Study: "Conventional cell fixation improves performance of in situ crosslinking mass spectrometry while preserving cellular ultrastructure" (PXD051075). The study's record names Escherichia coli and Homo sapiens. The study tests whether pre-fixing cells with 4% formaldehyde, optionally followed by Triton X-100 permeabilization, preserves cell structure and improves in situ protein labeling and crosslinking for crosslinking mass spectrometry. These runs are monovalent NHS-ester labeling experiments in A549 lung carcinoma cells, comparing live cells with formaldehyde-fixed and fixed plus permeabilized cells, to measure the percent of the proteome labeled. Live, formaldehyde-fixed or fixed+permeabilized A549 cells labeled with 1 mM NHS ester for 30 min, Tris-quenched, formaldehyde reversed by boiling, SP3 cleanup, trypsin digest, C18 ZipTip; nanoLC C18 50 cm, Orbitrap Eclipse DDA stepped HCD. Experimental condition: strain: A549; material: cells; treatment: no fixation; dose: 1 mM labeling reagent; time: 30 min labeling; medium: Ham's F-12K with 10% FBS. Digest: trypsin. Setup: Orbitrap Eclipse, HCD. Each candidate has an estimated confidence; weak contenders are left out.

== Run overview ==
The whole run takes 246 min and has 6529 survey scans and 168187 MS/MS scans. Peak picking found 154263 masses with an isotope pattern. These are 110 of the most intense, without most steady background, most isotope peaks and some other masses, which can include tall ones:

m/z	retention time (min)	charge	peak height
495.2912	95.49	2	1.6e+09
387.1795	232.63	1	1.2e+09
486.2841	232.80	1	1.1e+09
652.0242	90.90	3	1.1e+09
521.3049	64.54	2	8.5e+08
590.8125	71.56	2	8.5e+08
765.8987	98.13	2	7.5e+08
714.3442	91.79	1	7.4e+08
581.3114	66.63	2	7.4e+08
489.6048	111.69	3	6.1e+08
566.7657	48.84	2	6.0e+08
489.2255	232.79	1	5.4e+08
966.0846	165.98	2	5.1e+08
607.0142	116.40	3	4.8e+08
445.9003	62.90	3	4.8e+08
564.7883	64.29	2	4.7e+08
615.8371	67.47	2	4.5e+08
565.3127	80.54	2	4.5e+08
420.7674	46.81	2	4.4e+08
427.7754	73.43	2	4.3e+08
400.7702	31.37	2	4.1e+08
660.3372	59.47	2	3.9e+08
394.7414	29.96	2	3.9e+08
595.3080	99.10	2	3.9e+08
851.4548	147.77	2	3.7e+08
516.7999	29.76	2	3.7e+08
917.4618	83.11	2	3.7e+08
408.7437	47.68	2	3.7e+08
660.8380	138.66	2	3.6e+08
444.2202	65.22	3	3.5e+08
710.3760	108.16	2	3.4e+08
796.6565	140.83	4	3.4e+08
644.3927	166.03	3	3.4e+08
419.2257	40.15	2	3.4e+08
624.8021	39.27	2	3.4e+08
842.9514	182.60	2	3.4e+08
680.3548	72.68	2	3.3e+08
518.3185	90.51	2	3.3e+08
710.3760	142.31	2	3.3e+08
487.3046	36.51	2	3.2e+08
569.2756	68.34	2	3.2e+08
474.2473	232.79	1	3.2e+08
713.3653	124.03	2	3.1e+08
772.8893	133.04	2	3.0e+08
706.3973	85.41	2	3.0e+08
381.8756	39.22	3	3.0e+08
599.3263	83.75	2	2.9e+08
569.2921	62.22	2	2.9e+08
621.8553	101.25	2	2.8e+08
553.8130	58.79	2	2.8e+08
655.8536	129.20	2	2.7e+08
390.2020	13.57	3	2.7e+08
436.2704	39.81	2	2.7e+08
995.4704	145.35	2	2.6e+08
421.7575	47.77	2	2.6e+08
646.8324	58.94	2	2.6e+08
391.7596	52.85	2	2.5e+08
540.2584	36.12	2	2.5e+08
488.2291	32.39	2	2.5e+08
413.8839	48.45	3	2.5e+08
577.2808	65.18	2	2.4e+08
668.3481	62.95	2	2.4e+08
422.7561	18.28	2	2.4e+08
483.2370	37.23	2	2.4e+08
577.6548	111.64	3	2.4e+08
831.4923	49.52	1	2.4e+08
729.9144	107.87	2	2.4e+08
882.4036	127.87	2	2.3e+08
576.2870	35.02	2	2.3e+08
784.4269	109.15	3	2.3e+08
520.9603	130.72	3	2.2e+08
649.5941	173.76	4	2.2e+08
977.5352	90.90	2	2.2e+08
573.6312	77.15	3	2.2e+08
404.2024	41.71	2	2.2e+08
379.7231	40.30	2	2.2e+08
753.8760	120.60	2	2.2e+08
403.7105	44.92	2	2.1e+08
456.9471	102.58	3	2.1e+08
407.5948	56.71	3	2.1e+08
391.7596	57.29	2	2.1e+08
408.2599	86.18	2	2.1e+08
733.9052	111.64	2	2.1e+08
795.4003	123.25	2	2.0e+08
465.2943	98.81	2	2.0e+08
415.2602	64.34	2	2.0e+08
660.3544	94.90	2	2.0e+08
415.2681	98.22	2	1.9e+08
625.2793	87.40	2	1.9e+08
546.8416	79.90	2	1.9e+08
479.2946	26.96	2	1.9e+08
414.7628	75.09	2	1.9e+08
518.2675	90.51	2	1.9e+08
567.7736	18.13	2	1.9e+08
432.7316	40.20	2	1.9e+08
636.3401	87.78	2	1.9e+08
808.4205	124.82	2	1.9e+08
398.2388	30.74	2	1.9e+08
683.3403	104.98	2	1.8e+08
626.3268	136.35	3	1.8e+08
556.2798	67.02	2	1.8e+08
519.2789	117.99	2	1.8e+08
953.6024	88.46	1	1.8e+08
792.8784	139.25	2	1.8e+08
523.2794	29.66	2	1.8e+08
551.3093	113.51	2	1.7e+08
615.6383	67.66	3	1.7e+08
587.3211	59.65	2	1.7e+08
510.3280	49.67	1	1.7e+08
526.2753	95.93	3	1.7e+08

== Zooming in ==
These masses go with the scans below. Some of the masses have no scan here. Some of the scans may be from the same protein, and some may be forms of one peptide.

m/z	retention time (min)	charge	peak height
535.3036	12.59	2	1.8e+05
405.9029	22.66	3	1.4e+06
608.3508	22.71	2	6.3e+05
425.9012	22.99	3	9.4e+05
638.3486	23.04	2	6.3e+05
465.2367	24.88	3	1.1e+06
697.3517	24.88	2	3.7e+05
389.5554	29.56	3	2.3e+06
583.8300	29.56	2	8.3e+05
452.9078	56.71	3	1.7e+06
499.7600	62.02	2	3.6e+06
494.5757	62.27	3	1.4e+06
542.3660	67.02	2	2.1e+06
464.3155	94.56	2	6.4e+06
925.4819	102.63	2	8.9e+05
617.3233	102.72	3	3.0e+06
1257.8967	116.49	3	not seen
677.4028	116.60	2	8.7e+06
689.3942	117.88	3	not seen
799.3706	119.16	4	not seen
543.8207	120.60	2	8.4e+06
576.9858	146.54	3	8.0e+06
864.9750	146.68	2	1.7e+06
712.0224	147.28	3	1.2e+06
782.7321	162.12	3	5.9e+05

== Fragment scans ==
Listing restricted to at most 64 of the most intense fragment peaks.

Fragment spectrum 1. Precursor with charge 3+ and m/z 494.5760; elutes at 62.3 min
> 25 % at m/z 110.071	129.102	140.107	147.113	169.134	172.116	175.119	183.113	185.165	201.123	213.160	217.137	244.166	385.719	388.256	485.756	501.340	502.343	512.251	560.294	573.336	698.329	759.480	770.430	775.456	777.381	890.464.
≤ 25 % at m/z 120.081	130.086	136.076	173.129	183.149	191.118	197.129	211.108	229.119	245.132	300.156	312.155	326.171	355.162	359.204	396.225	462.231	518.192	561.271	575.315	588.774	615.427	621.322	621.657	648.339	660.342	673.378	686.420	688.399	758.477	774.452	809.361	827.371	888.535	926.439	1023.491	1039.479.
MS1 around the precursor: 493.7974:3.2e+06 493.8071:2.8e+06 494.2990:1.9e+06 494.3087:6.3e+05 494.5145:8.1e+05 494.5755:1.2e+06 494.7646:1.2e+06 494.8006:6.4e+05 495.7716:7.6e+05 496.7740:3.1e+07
Annotation: 147.113 -> y1, 698.329 -> y6, 827.371 -> y7, 926.439 -> y8, 1023.491 -> y9, 512.251 -> y9^2, 245.132 -> b2, 129.102 -> y1-18, 130.086 -> y1-17, 809.361 -> y7-18, 217.137 -> a2, 110.071 -> immonium H
Assignment: MIVDPVEPHGEMK
Est. probability: 0.98
Competing matches: n/a
Protein: Transcription intermediary factor 1-beta (TRIM28, Q13263)

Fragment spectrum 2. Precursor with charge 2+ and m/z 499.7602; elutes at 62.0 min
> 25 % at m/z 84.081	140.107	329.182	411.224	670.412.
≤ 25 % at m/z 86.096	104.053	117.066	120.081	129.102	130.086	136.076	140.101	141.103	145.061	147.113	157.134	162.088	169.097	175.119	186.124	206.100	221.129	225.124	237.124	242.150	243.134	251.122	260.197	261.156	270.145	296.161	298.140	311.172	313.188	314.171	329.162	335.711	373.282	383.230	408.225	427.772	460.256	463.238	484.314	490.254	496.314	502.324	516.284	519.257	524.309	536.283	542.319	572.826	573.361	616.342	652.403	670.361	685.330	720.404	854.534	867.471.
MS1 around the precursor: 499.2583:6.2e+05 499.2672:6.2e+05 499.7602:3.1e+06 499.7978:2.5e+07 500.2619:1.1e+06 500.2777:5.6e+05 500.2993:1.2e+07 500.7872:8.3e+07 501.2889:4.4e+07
Annotation: 147.113 -> y1, 261.156 -> y2, 408.225 -> y3, 536.283 -> y4, 720.404 -> y5, 867.471 -> y6, 463.238 -> b3, 129.102 -> y1-18, 130.086 -> y1-17, 519.257 -> y4-17, 251.122 -> a2, 84.081 -> immonium K-17, 104.053 -> immonium M, 120.081 -> immonium F
Assignment: MFK[+56.0262]QFNK
Est. probability: 0.40
Competing matches: n/a
Protein: Transcription intermediary factor 1-beta (TRIM28, Q13263), if the peptide is right

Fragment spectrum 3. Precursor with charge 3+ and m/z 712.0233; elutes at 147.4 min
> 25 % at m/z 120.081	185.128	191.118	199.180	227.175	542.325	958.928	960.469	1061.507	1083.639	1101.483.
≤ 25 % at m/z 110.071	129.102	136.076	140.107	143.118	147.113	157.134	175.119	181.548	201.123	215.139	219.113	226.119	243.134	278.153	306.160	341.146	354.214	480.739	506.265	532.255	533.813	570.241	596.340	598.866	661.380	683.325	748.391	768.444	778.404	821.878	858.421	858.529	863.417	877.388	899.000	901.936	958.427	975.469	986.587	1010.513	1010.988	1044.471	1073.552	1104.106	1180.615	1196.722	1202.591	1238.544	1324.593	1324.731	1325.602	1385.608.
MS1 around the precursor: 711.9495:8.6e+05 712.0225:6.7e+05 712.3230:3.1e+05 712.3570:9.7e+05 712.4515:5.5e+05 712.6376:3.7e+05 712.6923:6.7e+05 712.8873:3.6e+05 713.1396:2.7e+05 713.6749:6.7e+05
Annotation: 147.113 -> y1, 278.153 -> y2, 506.265 -> y4, 748.391 -> y6, 863.417 -> y7, 960.469 -> y8, 480.739 -> y8^2, 1073.552 -> y9, 1202.591 -> y10, 778.404 -> y13^2, 858.421 -> y14^2, 901.936 -> y15^2, 975.469 -> y16^2, 1010.988 -> y17^2, 185.128 -> b2, 1061.507 -> b9, 129.102 -> y1-18, 1044.471 -> b9-17, 157.134 -> a2, 354.214 -> PQK internal, 570.241 -> PDLED internal, 596.340 -> PQKEL internal, 683.325 -> PDLEDL internal, 120.081 -> immonium F
Assignment: IAFSC[+57.0215]PQKELPDLEDLMK
Est. probability: 0.99
Competing matches: n/a
Protein: Glyoxalase domain-containing protein 4 (GLOD4, Q9HC38)
Likely also present: IIIPQDVGLTILK (2+), giving 227.175 -> b2, 858.529 -> y8, 986.587 -> y9, 1083.639 -> y10, 1196.722 -> y11

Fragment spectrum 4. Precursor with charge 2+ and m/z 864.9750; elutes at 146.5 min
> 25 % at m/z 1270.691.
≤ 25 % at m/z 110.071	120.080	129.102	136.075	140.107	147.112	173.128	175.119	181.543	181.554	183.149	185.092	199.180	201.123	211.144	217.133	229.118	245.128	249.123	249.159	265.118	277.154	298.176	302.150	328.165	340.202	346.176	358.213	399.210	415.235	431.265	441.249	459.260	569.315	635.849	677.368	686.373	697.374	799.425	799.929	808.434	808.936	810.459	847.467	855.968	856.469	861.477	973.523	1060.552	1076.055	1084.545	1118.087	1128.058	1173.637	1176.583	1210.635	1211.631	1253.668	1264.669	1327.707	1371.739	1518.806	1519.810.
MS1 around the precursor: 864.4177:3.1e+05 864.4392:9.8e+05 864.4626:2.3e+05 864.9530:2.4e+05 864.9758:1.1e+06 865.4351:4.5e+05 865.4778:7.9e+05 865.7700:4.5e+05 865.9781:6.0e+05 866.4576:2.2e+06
Annotation: 175.119 -> y1, 399.210 -> y3, 569.315 -> y5, 697.374 -> y6, 810.459 -> y7, 973.523 -> y8, 1060.552 -> y9, 1173.637 -> y10, 1270.691 -> y11, 635.849 -> y11^2, 1371.739 -> y12, 686.373 -> y12^2, 1518.806 -> y13, 808.434 -> y14^2, 211.144 -> b2, 358.213 -> b3, 459.260 -> b4, 1253.668 -> y11-17, 677.368 -> y12-18^2, 799.425 -> y14-18^2, 340.202 -> b3-18, 441.249 -> b4-18, 183.149 -> a2, 431.265 -> a4, 855.968 -> precursor-18^2, 856.469 -> precursor-17^2, 173.128 -> LS-28 internal, 201.123 -> LS internal, 217.133 -> PF-28 internal, 245.128 -> PF internal, 249.123 -> FT internal, 249.159 -> YI-28 internal, 277.154 -> YI internal, 298.176 -> PLS internal, 328.165 -> PFT-18 internal, 346.176 -> PFT internal, 110.071 -> immonium H, 120.080 -> immonium F, 136.075 -> immonium Y, 799.929 -> y14-18^2+i, 808.936 -> y14^2+i, 1519.810 -> y13+i
Assignment: LPFTPLSYIQGLSHR
Est. probability: 0.99
Competing matches: n/a
Protein: Calcium load-activated calcium channel (TMCO1, Q9UM00)

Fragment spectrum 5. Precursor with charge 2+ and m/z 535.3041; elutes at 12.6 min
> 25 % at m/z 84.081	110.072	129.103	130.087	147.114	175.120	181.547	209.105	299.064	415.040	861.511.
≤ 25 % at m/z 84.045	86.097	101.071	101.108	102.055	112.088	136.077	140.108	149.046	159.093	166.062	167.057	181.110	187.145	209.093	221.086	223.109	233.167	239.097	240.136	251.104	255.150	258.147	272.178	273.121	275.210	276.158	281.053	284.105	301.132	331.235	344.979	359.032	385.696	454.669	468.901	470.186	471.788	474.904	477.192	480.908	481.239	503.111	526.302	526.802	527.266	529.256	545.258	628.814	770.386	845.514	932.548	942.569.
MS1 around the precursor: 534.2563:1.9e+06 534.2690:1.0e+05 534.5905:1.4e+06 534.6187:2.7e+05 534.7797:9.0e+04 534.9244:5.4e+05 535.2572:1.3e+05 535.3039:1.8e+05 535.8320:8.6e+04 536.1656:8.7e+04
Annotation: 147.114 -> y1, 861.511 -> y7, 932.548 -> y8, 209.105 -> b2, 129.103 -> y1-18, 130.087 -> y1-17, 181.110 -> a2, 526.302 -> precursor-18^2, 84.045 -> immonium Q-17, 84.081 -> immonium K-17, 86.097 -> immonium L/I, 101.071 -> immonium Q, 101.108 -> immonium K, 110.072 -> immonium H, 526.802 -> precursor-18^2+i
Assignment: HATLQK[+56.0262]STK
Est. probability: 0.40
Competing matches: n/a
Protein: Transcription intermediary factor 1-beta (TRIM28, Q13263), if the peptide is right

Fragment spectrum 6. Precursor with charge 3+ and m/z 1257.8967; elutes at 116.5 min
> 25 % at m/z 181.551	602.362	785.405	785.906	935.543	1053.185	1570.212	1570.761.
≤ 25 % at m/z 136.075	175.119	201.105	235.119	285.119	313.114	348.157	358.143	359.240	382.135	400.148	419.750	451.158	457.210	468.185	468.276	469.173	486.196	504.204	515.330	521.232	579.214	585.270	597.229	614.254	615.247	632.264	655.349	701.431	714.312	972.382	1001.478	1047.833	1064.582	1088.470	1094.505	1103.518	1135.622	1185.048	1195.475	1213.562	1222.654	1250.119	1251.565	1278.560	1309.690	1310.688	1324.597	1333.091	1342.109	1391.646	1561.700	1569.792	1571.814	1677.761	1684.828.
Annotation: 175.119 -> y1, 359.240 -> y2, 515.330 -> y4, 602.362 -> y5, 701.431 -> y6, 419.750 -> y7^2, 935.543 -> y8, 468.276 -> y8^2, 1064.582 -> y9, 1135.622 -> y10, 1222.654 -> y11, 1309.690 -> y12, 655.349 -> y12^2, 1569.792 -> y14, 785.405 -> y14^2, 1684.828 -> y15, 504.204 -> b6, 632.264 -> b7, 1088.470 -> b11, 1094.505 -> y21-17^2, 1333.091 -> y25-17^2, 313.114 -> b4-17, 400.148 -> b5-17, 486.196 -> b6-18, 614.254 -> b7-18, 972.382 -> b10-17, 235.119 -> PH internal, 348.157 -> PYS internal, 358.143 -> PME internal, 457.210 -> PMEV internal, 585.270 -> PMEVQ internal, 714.312 -> PMEVQE internal, 136.075 -> immonium Y, 785.906 -> y14^2+i, 1310.688 -> y12+i
Assignment: QGSGSSQPMEVQEGYGFGSGDDPYSSAEPHVSGVK[+56.0262]R via the M+2 peak
Est. probability: 0.20
Competing matches: QGSGSSQPMEVQ[+0.9840]EGYGFGSGDDPYSSAEPHVSGVK[+56.0262]R via the M+1 peak, probability 0.20
Protein: Transcription intermediary factor 1-beta (TRIM28, Q13263), if the peptide is right

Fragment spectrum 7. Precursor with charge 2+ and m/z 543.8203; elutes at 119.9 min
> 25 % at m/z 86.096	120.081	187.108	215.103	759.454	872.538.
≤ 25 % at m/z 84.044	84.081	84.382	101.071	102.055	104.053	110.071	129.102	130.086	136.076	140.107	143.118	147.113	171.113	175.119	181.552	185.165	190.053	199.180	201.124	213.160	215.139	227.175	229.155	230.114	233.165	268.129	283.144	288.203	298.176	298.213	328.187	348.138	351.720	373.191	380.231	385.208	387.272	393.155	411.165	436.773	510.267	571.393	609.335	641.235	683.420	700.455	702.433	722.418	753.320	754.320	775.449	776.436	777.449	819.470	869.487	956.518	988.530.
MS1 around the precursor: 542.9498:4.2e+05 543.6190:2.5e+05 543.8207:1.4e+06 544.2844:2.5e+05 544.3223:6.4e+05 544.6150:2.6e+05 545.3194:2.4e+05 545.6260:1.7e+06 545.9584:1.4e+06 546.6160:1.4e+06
Annotation: 175.119 -> y1, 288.203 -> y2, 387.272 -> y3, 571.393 -> y4, 702.433 -> y5, 351.720 -> y5^2, 759.454 -> y6, 380.231 -> y6^2, 872.538 -> y7, 436.773 -> y7^2, 215.103 -> b2, 328.187 -> b3, 385.208 -> b4, 187.108 -> a2, 143.118 -> LG-28 internal, 171.113 -> LG internal, 185.165 -> VL-28 internal, 213.160 -> VL internal, 373.191 -> GMK[+56.0262] internal, 86.096 -> immonium L/I, 104.053 -> immonium M
Assignment: DVLGMK[+56.0262]VLR
Est. probability: 0.90
Competing matches: n/a
Protein: a variant or close relative of Glyoxalase domain-containing protein 4 (GLOD4, Q9HC38)

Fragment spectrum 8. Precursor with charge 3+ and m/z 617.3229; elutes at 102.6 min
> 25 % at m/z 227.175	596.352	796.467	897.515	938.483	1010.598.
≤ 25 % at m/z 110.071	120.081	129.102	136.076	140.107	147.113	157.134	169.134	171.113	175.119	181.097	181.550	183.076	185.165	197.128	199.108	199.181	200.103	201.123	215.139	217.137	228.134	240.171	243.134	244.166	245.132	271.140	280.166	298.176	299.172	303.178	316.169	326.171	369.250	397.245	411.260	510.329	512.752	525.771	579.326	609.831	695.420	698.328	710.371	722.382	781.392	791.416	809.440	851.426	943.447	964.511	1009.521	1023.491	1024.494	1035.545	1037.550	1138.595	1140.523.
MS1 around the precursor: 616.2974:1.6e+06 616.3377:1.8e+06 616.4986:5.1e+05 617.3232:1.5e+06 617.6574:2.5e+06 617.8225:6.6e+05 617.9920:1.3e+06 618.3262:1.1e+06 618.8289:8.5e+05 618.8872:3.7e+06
Annotation: 147.113 -> y1, 698.328 -> y6, 1023.491 -> y9, 369.250 -> b3, 722.382 -> b13^2, 129.102 -> y1-18, 596.352 -> b5-17, 695.420 -> b6-17, 157.134 -> a2, 326.171 -> PVE internal, 110.071 -> immonium H
Assignment: ALK[+56.0262]MIVDPVEPHGEMK
Est. probability: 0.40
Competing matches: n/a
Protein: Transcription intermediary factor 1-beta (TRIM28, Q13263), if the peptide is right

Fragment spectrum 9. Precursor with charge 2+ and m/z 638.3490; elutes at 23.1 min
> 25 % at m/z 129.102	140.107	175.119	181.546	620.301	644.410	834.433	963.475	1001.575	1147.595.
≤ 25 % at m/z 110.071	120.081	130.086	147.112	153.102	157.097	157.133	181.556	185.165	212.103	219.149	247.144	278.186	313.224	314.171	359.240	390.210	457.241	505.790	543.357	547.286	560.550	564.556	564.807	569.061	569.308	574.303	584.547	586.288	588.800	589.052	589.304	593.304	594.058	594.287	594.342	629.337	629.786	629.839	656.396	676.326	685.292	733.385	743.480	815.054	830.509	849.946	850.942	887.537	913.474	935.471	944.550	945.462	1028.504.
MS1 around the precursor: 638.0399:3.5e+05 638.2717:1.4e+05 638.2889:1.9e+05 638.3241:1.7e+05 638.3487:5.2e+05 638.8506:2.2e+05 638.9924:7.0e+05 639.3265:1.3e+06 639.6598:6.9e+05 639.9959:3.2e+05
Annotation: 175.119 -> y1, 390.210 -> y4, 620.301 -> y6, 733.385 -> y7, 834.433 -> y8, 963.475 -> y9, 1147.595 -> y10, 574.303 -> y10^2, 313.224 -> b2, 656.396 -> b5, 945.462 -> y9-18, 629.839 -> precursor-17^2
Assignment: KK[+56.0262]ETITESAGR
Est. probability: 0.90
Competing matches: n/a
Protein: Calcium load-activated calcium channel (TMCO1, Q9UM00)

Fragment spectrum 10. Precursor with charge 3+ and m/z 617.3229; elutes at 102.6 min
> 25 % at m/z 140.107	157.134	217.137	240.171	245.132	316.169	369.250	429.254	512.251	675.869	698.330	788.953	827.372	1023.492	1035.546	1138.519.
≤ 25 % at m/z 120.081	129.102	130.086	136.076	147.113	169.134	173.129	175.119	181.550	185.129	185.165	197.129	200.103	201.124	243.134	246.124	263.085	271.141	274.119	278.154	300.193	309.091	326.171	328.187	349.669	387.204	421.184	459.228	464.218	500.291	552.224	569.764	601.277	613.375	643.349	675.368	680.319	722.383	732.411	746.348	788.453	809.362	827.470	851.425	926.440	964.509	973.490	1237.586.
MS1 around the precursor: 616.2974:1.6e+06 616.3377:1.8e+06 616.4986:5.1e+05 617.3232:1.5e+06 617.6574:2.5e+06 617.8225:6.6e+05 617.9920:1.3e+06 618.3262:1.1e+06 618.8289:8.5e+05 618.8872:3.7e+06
Against scan 1, the neutral mass is about 368.24 Da heavier. Recurring here: that scan's y1, y6, y7, y8, y9 and y9^2. Shifted by that mass: that scan's b2 to 613.375 (b5 here).
Annotation: 147.113 -> y1, 278.154 -> y2, 464.218 -> y4, 601.277 -> y5, 698.330 -> y6, 349.669 -> y6^2, 827.372 -> y7, 926.440 -> y8, 1023.492 -> y9, 512.251 -> y9^2, 1138.519 -> y10, 569.764 -> y10^2, 1237.586 -> y11, 185.129 -> b2, 369.250 -> b3, 500.291 -> b4, 613.375 -> b5, 827.470 -> b7, 722.383 -> b13^2, 129.102 -> y1-18, 130.086 -> y1-17, 680.319 -> y6-18, 809.362 -> y7-18, 157.134 -> a2, 169.134 -> PV-28 internal, 197.129 -> PV internal, 217.137 -> MI-28 internal, 245.132 -> MI internal, 316.169 -> K[+56.0262]M internal, 326.171 -> PVE internal, 328.187 -> IVD internal, 421.184 -> EPHG internal, 429.254 -> LK[+56.0262]M internal, 459.228 -> MIVD internal, 552.224 -> PHGEM internal
Assignment: ALK[+56.0262]MIVDPVEPHGEMK
Est. probability: 0.90
Competing matches: n/a
Protein: Transcription intermediary factor 1-beta (TRIM28, Q13263)

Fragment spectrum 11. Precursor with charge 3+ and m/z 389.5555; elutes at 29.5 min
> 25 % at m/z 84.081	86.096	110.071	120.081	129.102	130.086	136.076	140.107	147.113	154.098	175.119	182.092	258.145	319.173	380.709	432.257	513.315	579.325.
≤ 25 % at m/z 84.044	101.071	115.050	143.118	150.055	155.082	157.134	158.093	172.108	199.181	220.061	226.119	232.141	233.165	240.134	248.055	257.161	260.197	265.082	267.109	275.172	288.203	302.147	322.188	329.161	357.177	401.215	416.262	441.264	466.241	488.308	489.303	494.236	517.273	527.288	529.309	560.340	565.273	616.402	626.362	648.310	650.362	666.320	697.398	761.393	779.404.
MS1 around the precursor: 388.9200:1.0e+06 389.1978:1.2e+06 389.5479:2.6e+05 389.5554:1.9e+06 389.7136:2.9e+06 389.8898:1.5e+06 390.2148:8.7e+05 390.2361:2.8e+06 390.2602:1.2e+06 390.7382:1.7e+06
Annotation: 147.113 -> y1, 275.172 -> y2, 489.303 -> y4, 560.340 -> y5, 697.398 -> y6, 441.264 -> y7^2, 527.288 -> y9^2, 779.404 -> b7, 129.102 -> y1-18, 130.086 -> y1-17, 257.161 -> y2-18, 432.257 -> y7-18^2, 761.393 -> b7-18, 143.118 -> a2, 258.145 -> a3, 357.177 -> GDK[+56.0262] internal, 494.236 -> GDK[+56.0262]H internal, 84.044 -> immonium Q-17, 84.081 -> immonium K-17, 86.096 -> immonium L/I, 101.071 -> immonium Q, 110.071 -> immonium H
Assignment: LGDK[+56.0262]HATLQK
Est. probability: 0.90
Competing matches: n/a
Protein: Transcription intermediary factor 1-beta (TRIM28, Q13263)

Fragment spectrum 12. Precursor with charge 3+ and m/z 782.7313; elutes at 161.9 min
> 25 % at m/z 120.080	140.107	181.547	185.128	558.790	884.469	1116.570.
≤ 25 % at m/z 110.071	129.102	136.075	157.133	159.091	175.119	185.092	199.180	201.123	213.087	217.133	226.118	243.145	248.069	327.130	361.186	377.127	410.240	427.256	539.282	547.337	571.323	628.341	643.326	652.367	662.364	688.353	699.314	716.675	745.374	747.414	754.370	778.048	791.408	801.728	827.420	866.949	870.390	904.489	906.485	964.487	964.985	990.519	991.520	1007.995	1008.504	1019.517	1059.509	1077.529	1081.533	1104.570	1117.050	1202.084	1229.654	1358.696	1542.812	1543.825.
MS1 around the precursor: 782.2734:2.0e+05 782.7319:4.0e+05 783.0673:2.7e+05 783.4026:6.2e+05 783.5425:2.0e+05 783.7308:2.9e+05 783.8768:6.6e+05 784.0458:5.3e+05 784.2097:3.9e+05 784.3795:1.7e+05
Against scan 3, the neutral mass is about 212.12 Da heavier. Recurring here: that scan's b2. Shifted by that mass, divided by the ion's charge: scan 3's y13^2 to 884.469 (y14^2 here), y14^2 to 964.487 (y15^2 here), y15^2 to 1007.995 (y16^2 here), y16^2 to 1081.533 (y17^2 here), y17^2 to 1117.050 (y18^2 here).
Annotation: 175.119 -> y1, 547.337 -> y4, 662.364 -> y5, 791.408 -> y6, 904.489 -> y7, 1019.517 -> y8, 1116.570 -> y9, 558.790 -> y9^2, 1229.654 -> y10, 1358.696 -> y11, 1542.812 -> y12, 884.469 -> y14^2, 964.487 -> y15^2, 1007.995 -> y16^2, 1081.533 -> y17^2, 1117.050 -> y18^2, 185.128 -> b2, 827.420 -> y13-17^2, 1077.529 -> b18-18^2, 157.133 -> a2, 185.092 -> PD-28 internal, 213.087 -> PD internal, 226.118 -> PQ internal, 248.069 -> SC[+57.0215] internal, 410.240 -> PQK[+56.0262] internal, 427.256 -> K[+56.0262]EL internal, 539.282 -> PQK[+56.0262]E internal, 652.367 -> PQK[+56.0262]EL internal, 120.080 -> immonium F, 964.985 -> y15^2+i, 1008.504 -> y16^2+i, 1543.825 -> y12+i
Assignment: IAFSC[+57.0215]PQK[+56.0262]ELPDLEDLMKR
Est. probability: 0.90
Competing matches: n/a
Protein: Glyoxalase domain-containing protein 4 (GLOD4, Q9HC38)

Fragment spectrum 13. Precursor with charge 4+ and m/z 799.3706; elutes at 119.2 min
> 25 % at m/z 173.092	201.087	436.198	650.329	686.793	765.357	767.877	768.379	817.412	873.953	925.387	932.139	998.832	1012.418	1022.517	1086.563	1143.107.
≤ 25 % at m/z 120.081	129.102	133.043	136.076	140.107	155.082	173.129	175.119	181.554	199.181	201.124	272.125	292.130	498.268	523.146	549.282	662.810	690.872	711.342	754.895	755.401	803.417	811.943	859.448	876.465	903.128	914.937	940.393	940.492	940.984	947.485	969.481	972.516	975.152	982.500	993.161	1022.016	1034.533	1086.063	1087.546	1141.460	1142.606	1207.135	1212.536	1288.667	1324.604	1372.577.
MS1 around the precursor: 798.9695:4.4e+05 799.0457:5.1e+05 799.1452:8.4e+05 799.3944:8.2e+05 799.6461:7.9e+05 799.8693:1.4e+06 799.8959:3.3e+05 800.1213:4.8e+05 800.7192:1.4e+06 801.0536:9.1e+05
Annotation: 175.119 -> y1, 436.198 -> y3, 549.282 -> y4, 650.329 -> y5, 765.357 -> y6, 925.387 -> y7, 1012.418 -> y8, 1141.460 -> y9, 201.124 -> b2, 1324.604 -> b10, 662.810 -> b10^2, 711.342 -> b11^2, 767.877 -> b12^2, 817.412 -> b13^2, 873.953 -> b14^2, 947.485 -> b15^2, 173.129 -> a2, 120.081 -> immonium F, 133.043 -> immonium C(cam), 136.076 -> immonium Y, 768.379 -> b12^2+i
Assignment: TVYC[+57.0215]NVHK[+56.0262]HEPLVLFC[+57.0215]ESC[+57.0215]DTLTC[+57.0215]R
Est. probability: 0.80
Competing matches: n/a
Protein: Transcription intermediary factor 1-beta (TRIM28, Q13263), if the peptide is right

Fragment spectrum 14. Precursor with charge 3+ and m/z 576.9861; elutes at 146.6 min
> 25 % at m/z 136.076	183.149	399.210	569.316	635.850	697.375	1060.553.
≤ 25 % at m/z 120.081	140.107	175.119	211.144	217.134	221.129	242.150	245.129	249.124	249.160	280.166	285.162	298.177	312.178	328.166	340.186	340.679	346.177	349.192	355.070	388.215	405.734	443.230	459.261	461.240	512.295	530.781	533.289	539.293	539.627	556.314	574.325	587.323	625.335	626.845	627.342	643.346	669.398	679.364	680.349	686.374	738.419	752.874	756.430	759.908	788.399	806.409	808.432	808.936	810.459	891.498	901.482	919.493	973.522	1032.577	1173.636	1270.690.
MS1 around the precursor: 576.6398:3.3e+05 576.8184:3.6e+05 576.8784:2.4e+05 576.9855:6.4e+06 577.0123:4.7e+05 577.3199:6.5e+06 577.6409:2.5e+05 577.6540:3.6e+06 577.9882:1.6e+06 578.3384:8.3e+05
Same neutral mass as scan 4, at another charge and at about the same time. Shared peaks include that scan's y7, y8, y9, y10, y11, y11^2, y12^2 and y14^2.
Annotation: 175.119 -> y1, 312.178 -> y2, 399.210 -> y3, 512.295 -> y4, 569.316 -> y5, 285.162 -> y5^2, 697.375 -> y6, 349.192 -> y6^2, 810.459 -> y7, 405.734 -> y7^2, 973.522 -> y8, 1060.553 -> y9, 530.781 -> y9^2, 1173.636 -> y10, 587.323 -> y10^2, 1270.690 -> y11, 635.850 -> y11^2, 686.374 -> y12^2, 759.908 -> y13^2, 808.432 -> y14^2, 539.293 -> y14^3, 211.144 -> b2, 459.261 -> b4, 556.314 -> b5, 669.398 -> b6, 756.430 -> b7, 919.493 -> b8, 1032.577 -> b9, 679.364 -> y6-18, 680.349 -> y6-17, 340.186 -> y6-18^2, 340.679 -> y6-17^2, 626.845 -> y11-18^2, 627.342 -> y11-17^2, 738.419 -> b7-18, 901.482 -> b8-18, 183.149 -> a2, 891.498 -> a8, 217.134 -> PF-28 internal, 221.129 -> FT-28 internal, 242.150 -> IQ internal, 245.129 -> PF internal, 249.124 -> FT internal, 280.166 -> PLS-18 internal, 298.177 -> PLS internal, 328.166 -> PFT-18 internal, 346.177 -> PFT internal, 443.230 -> PFTP internal, 461.240 -> PLSY internal, 574.325 -> PLSYI internal, 643.346 -> PFTPLS internal, 120.081 -> immonium F, 136.076 -> immonium Y, 539.627 -> y14^3+i, 808.936 -> y14^2+i
Assignment: LPFTPLSYIQGLSHR
Est. probability: 0.99
Competing matches: n/a
Protein: Calcium load-activated calcium channel (TMCO1, Q9UM00)

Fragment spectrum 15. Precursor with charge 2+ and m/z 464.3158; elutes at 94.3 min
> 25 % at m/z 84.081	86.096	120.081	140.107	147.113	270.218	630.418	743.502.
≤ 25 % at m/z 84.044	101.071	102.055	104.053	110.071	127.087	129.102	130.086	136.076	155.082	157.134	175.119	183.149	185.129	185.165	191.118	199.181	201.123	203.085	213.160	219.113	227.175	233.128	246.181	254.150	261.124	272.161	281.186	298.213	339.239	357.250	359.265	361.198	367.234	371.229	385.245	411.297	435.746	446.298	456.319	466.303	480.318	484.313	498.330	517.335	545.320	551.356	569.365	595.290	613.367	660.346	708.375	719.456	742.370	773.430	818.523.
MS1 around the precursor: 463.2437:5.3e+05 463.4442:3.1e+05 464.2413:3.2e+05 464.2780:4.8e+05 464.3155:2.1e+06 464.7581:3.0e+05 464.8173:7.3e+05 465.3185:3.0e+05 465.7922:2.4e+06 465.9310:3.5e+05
Annotation: 147.113 -> y1, 246.181 -> y2, 359.265 -> y3, 446.298 -> y4, 517.335 -> y5, 630.418 -> y6, 743.502 -> y7, 298.213 -> b2, 411.297 -> b3, 569.365 -> b5, 129.102 -> y1-18, 130.086 -> y1-17, 281.186 -> b2-17, 551.356 -> b5-18, 157.134 -> a1, 270.218 -> a2, 185.129 -> LA internal, 185.165 -> LV-28 internal, 199.181 -> LL-28 internal, 201.123 -> SL internal, 213.160 -> LV internal, 227.175 -> LL internal, 254.150 -> LAS-18 internal, 272.161 -> LAS internal, 371.229 -> ASLV internal, 385.245 -> LLAS internal, 84.081 -> immonium K-17, 86.096 -> immonium L/I
Assignment: K[+56.0262]LLASLVK
Est. probability: 0.85
Competing matches: [+56.0262]-KLLASLVK, probability 0.05
Protein: Transcription intermediary factor 1-beta (TRIM28, Q13263)

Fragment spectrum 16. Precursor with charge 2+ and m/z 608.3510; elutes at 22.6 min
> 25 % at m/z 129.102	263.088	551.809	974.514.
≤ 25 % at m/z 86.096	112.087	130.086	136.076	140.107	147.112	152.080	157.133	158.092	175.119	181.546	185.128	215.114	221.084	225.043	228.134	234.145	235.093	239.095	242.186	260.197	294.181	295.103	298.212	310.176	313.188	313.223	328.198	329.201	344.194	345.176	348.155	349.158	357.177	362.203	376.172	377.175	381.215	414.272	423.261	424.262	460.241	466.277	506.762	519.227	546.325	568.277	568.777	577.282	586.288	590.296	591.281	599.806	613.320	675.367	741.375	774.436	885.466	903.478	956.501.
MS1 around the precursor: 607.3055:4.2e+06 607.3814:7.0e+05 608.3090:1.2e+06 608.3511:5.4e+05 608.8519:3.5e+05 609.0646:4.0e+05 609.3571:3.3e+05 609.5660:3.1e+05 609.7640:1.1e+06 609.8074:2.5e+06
Annotation: 147.112 -> y1, 234.145 -> y2, 362.203 -> y3, 546.325 -> y4, 675.367 -> y5, 774.436 -> y6, 903.478 -> y7, 974.514 -> y8, 551.809 -> y9^2, 242.186 -> b2, 313.223 -> b3, 129.102 -> y1-18, 130.086 -> y1-17, 344.194 -> y3-18, 345.176 -> y3-17, 885.466 -> y7-18, 956.501 -> y8-18, 86.096 -> immonium L/I
Assignment: LKAEVEK[+56.0262]QSK
Est. probability: 0.90
Competing matches: n/a
Protein: Calcium load-activated calcium channel (TMCO1, Q9UM00)

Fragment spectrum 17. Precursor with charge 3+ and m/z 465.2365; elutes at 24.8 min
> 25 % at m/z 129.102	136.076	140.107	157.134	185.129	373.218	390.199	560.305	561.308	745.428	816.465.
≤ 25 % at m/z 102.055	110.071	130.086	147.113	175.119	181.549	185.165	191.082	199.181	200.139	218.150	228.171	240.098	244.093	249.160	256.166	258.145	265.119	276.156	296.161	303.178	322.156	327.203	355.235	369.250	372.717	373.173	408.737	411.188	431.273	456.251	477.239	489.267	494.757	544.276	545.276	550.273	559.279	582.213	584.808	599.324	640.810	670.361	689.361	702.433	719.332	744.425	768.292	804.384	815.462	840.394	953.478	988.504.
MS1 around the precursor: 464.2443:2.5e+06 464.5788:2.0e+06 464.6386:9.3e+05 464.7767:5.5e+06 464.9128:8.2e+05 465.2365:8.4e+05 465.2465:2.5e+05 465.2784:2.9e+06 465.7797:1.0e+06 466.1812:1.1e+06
Annotation: 175.119 -> y1, 303.178 -> y2, 431.273 -> y3, 689.361 -> y5, 804.384 -> y6, 988.504 -> y7, 494.757 -> y7^2, 559.279 -> y8^2, 640.810 -> y9^2, 550.273 -> y8-18^2, 249.160 -> a2, 102.055 -> immonium E, 136.076 -> immonium Y
Assignment: IYEK[+56.0262]DEEKQR
Est. probability: 0.90
Competing matches: n/a
Protein: Glyoxalase domain-containing protein 4 (GLOD4, Q9HC38)

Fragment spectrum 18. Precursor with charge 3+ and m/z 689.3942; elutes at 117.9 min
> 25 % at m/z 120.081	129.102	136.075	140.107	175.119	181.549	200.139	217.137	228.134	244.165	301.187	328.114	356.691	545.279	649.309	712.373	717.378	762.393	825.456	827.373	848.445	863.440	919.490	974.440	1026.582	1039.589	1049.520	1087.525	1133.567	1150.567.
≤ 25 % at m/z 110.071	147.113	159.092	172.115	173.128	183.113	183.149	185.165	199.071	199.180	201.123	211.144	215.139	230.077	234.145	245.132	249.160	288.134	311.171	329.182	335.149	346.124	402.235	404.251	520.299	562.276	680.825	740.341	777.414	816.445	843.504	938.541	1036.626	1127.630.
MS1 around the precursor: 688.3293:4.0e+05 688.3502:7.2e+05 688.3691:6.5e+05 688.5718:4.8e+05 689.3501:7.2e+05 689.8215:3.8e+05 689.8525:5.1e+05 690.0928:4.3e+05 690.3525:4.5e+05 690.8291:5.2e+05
Annotation: 147.113 -> y1, 301.187 -> y3, 402.235 -> y4, 717.378 -> y7, 816.445 -> y8, 1026.582 -> y10, 1127.630 -> y11, 712.373 -> b5, 356.691 -> b5^2, 825.456 -> b6, 938.541 -> b7, 1039.589 -> b8, 520.299 -> b8^2, 129.102 -> y1-18
Assignment: RENQK[+56.0262]ILTPLVSLDTPGK via the M+1 peak
Est. probability: 0.90
Competing matches: n/a
Protein: Glyoxalase domain-containing protein 4 (GLOD4, Q9HC38)

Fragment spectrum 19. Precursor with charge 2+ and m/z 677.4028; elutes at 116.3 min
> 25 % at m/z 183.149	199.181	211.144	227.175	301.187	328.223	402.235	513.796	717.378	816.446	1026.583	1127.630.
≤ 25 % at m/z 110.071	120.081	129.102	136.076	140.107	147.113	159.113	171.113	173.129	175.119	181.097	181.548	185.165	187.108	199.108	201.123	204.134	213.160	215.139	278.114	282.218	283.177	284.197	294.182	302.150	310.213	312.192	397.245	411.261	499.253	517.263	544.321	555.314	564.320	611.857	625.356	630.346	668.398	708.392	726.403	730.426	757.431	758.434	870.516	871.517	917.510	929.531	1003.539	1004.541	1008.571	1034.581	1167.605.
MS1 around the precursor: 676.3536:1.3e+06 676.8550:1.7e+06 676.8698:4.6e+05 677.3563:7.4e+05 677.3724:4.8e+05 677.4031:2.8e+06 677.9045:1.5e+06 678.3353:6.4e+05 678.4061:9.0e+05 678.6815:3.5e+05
Annotation: 147.113 -> y1, 204.134 -> y2, 301.187 -> y3, 402.235 -> y4, 517.263 -> y5, 630.346 -> y6, 717.378 -> y7, 816.446 -> y8, 929.531 -> y9, 1026.583 -> y10, 513.796 -> y10^2, 1127.630 -> y11, 564.320 -> y11^2, 227.175 -> b2, 328.223 -> b3, 129.102 -> y1-18, 187.108 -> y2-17, 283.177 -> y3-18, 499.253 -> y5-18, 1008.571 -> y10-18, 555.314 -> y11-18^2, 611.857 -> y12-18^2, 310.213 -> b3-18, 199.181 -> a2, 668.398 -> precursor-18^2, 171.113 -> TP-28 internal, 173.129 -> SL-28 internal, 181.097 -> TP-18 internal, 183.149 -> PL-28 internal, 185.165 -> LV-28 internal, 199.108 -> TP internal, 201.123 -> SL internal, 211.144 -> PL internal, 213.160 -> LV internal, 215.139 -> LT internal, 294.182 -> LTP-18 internal, 312.192 -> LTP internal, 397.245 -> PLVS internal, 411.261 -> TPLV internal, 625.356 -> PLVSLD internal
Assignment: ILTPLVSLDTPGK
Est. probability: 0.99
Competing matches: n/a
Protein: Glyoxalase domain-containing protein 4 (GLOD4, Q9HC38)

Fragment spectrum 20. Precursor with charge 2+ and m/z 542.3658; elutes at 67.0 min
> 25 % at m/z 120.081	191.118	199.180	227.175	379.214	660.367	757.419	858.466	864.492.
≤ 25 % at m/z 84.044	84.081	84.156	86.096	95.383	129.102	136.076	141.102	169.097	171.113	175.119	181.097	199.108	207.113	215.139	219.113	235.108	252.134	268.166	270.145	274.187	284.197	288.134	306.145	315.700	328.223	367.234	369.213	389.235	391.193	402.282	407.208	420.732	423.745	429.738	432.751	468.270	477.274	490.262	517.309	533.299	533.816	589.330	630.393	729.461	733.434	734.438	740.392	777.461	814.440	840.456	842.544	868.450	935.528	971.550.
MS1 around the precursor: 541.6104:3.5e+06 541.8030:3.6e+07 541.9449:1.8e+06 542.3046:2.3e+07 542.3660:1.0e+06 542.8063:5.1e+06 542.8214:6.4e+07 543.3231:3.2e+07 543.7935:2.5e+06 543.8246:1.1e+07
Annotation: -
Assignment: no peptide assigned

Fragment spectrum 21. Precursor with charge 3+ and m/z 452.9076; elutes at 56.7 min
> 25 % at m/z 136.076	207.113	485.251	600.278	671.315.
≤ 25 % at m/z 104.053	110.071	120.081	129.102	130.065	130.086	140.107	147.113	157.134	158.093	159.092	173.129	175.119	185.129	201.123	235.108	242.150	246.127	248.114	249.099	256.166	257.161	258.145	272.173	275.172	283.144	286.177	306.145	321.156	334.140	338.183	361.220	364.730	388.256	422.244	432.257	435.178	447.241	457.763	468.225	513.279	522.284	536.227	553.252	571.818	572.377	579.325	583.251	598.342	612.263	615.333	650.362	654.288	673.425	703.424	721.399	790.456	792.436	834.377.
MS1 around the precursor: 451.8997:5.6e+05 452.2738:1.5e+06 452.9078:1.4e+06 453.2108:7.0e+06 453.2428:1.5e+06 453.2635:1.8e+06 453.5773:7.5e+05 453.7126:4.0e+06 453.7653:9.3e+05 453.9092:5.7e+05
Annotation: 147.113 -> y1, 275.172 -> y2, 388.256 -> y3, 572.377 -> y4, 673.425 -> y5, 553.252 -> b4, 129.102 -> y1-18, 130.086 -> y1-17, 257.161 -> y2-18, 258.145 -> y2-17, 248.114 -> b2-18, 249.099 -> b2-17, 435.178 -> b3-17, 536.227 -> b4-17, 334.140 -> b5-17^2, 104.053 -> immonium M, 110.071 -> immonium H, 159.092 -> immonium W
Assignment: QHWTMTK[+56.0262]IQK
Est. probability: 0.40
Competing matches: n/a
Protein: Transcription intermediary factor 1-beta (TRIM28, Q13263), if the peptide is right

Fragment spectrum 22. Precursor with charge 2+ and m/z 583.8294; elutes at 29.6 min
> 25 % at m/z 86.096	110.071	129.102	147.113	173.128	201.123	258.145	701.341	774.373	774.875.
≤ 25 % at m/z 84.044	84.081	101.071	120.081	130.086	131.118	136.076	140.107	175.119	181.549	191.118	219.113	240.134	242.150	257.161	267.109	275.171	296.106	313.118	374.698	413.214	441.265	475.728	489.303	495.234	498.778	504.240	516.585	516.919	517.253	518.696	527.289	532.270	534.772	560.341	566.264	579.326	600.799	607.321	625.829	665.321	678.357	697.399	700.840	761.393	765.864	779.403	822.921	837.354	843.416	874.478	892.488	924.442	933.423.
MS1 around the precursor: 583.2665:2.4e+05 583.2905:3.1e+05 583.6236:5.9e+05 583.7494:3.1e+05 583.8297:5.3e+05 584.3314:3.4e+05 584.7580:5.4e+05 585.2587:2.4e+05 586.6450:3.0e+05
The same neutral mass as scan 11, at another charge and at about the same time. Recurring here: scan 11's b7, y1, y2, y4, y5, y6, y7^2 and y9^2.
Annotation: 147.113 -> y1, 275.171 -> y2, 489.303 -> y4, 560.341 -> y5, 697.399 -> y6, 441.265 -> y7^2, 498.778 -> y8^2, 527.289 -> y9^2, 607.321 -> b5, 678.357 -> b6, 779.403 -> b7, 892.488 -> b8, 129.102 -> y1-18, 130.086 -> y1-17, 257.161 -> y2-18, 761.393 -> b7-18, 874.478 -> b8-18, 258.145 -> a3, 579.326 -> a5, 84.044 -> immonium Q-17, 84.081 -> immonium K-17, 86.096 -> immonium L/I, 101.071 -> immonium Q, 110.071 -> immonium H
Assignment: LGDK[+56.0262]HATLQK
Est. probability: 0.90
Competing matches: n/a
Protein: Transcription intermediary factor 1-beta (TRIM28, Q13263)

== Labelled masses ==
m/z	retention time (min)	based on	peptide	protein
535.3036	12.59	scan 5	HATLQK[+56.0262]STK (only a guess)	TRIM28, if the peptide is right
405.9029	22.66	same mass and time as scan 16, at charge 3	LKAEVEK[+56.0262]QSK	TMCO1
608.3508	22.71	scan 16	LKAEVEK[+56.0262]QSK	TMCO1
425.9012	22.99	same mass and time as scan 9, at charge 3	KK[+56.0262]ETITESAGR	TMCO1
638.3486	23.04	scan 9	KK[+56.0262]ETITESAGR	TMCO1
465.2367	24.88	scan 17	IYEK[+56.0262]DEEKQR	GLOD4
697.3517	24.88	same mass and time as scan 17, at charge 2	IYEK[+56.0262]DEEKQR	GLOD4
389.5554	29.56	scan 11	LGDK[+56.0262]HATLQK	TRIM28
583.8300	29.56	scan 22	LGDK[+56.0262]HATLQK	TRIM28
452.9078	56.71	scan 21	QHWTMTK[+56.0262]IQK (only a guess)	TRIM28, if the peptide is right
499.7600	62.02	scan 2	MFK[+56.0262]QFNK (only a guess)	TRIM28, if the peptide is right
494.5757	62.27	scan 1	MIVDPVEPHGEMK	TRIM28
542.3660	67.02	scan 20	unknown	-
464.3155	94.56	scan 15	K[+56.0262]LLASLVK (site uncertain)	TRIM28
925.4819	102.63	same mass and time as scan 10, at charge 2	ALK[+56.0262]MIVDPVEPHGEMK	TRIM28
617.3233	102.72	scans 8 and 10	ALK[+56.0262]MIVDPVEPHGEMK	TRIM28
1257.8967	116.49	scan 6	QGSGSSQPMEVQEGYGFGSGDDPYSSAEPHVSGVK[+56.0262]R via the M+2 peak (only a guess)	TRIM28, if the peptide is right
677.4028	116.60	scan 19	ILTPLVSLDTPGK	GLOD4
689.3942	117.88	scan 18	RENQK[+56.0262]ILTPLVSLDTPGK via the M+1 peak	GLOD4
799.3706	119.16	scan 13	TVYC[+57.0215]NVHK[+56.0262]HEPLVLFC[+57.0215]ESC[+57.0215]DTLTC[+57.0215]R (uncertain)	TRIM28, if the peptide is right
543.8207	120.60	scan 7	DVLGMK[+56.0262]VLR	a variant or close relative of GLOD4
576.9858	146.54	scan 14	LPFTPLSYIQGLSHR	TMCO1
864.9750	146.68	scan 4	LPFTPLSYIQGLSHR	TMCO1
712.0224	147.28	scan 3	IAFSC[+57.0215]PQKELPDLEDLMK	GLOD4
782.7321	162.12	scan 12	IAFSC[+57.0215]PQK[+56.0262]ELPDLEDLMKR	GLOD4

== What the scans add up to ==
- Scans 1, 10, 11, 15 and 22: 4 peptides of Transcription intermediary factor 1-beta (TRIM28, Q13263). These scans cover residues 254-261, 263-272 and 375-390 of its 835 residues. Scans 2, 5, 6, 8, 13 and 21 may belong here too.
- Scans 3, 7, 12, 17, 18 and 19: 6 peptides of Glyoxalase domain-containing protein 4 (GLOD4, Q9HC38) or of its close relatives.
- Scans 4, 9, 14 and 16: 3 peptides of Calcium load-activated calcium channel (TMCO1, Q9UM00). These scans cover residues 90-99, 104-114 and 168-182 of its 239 residues.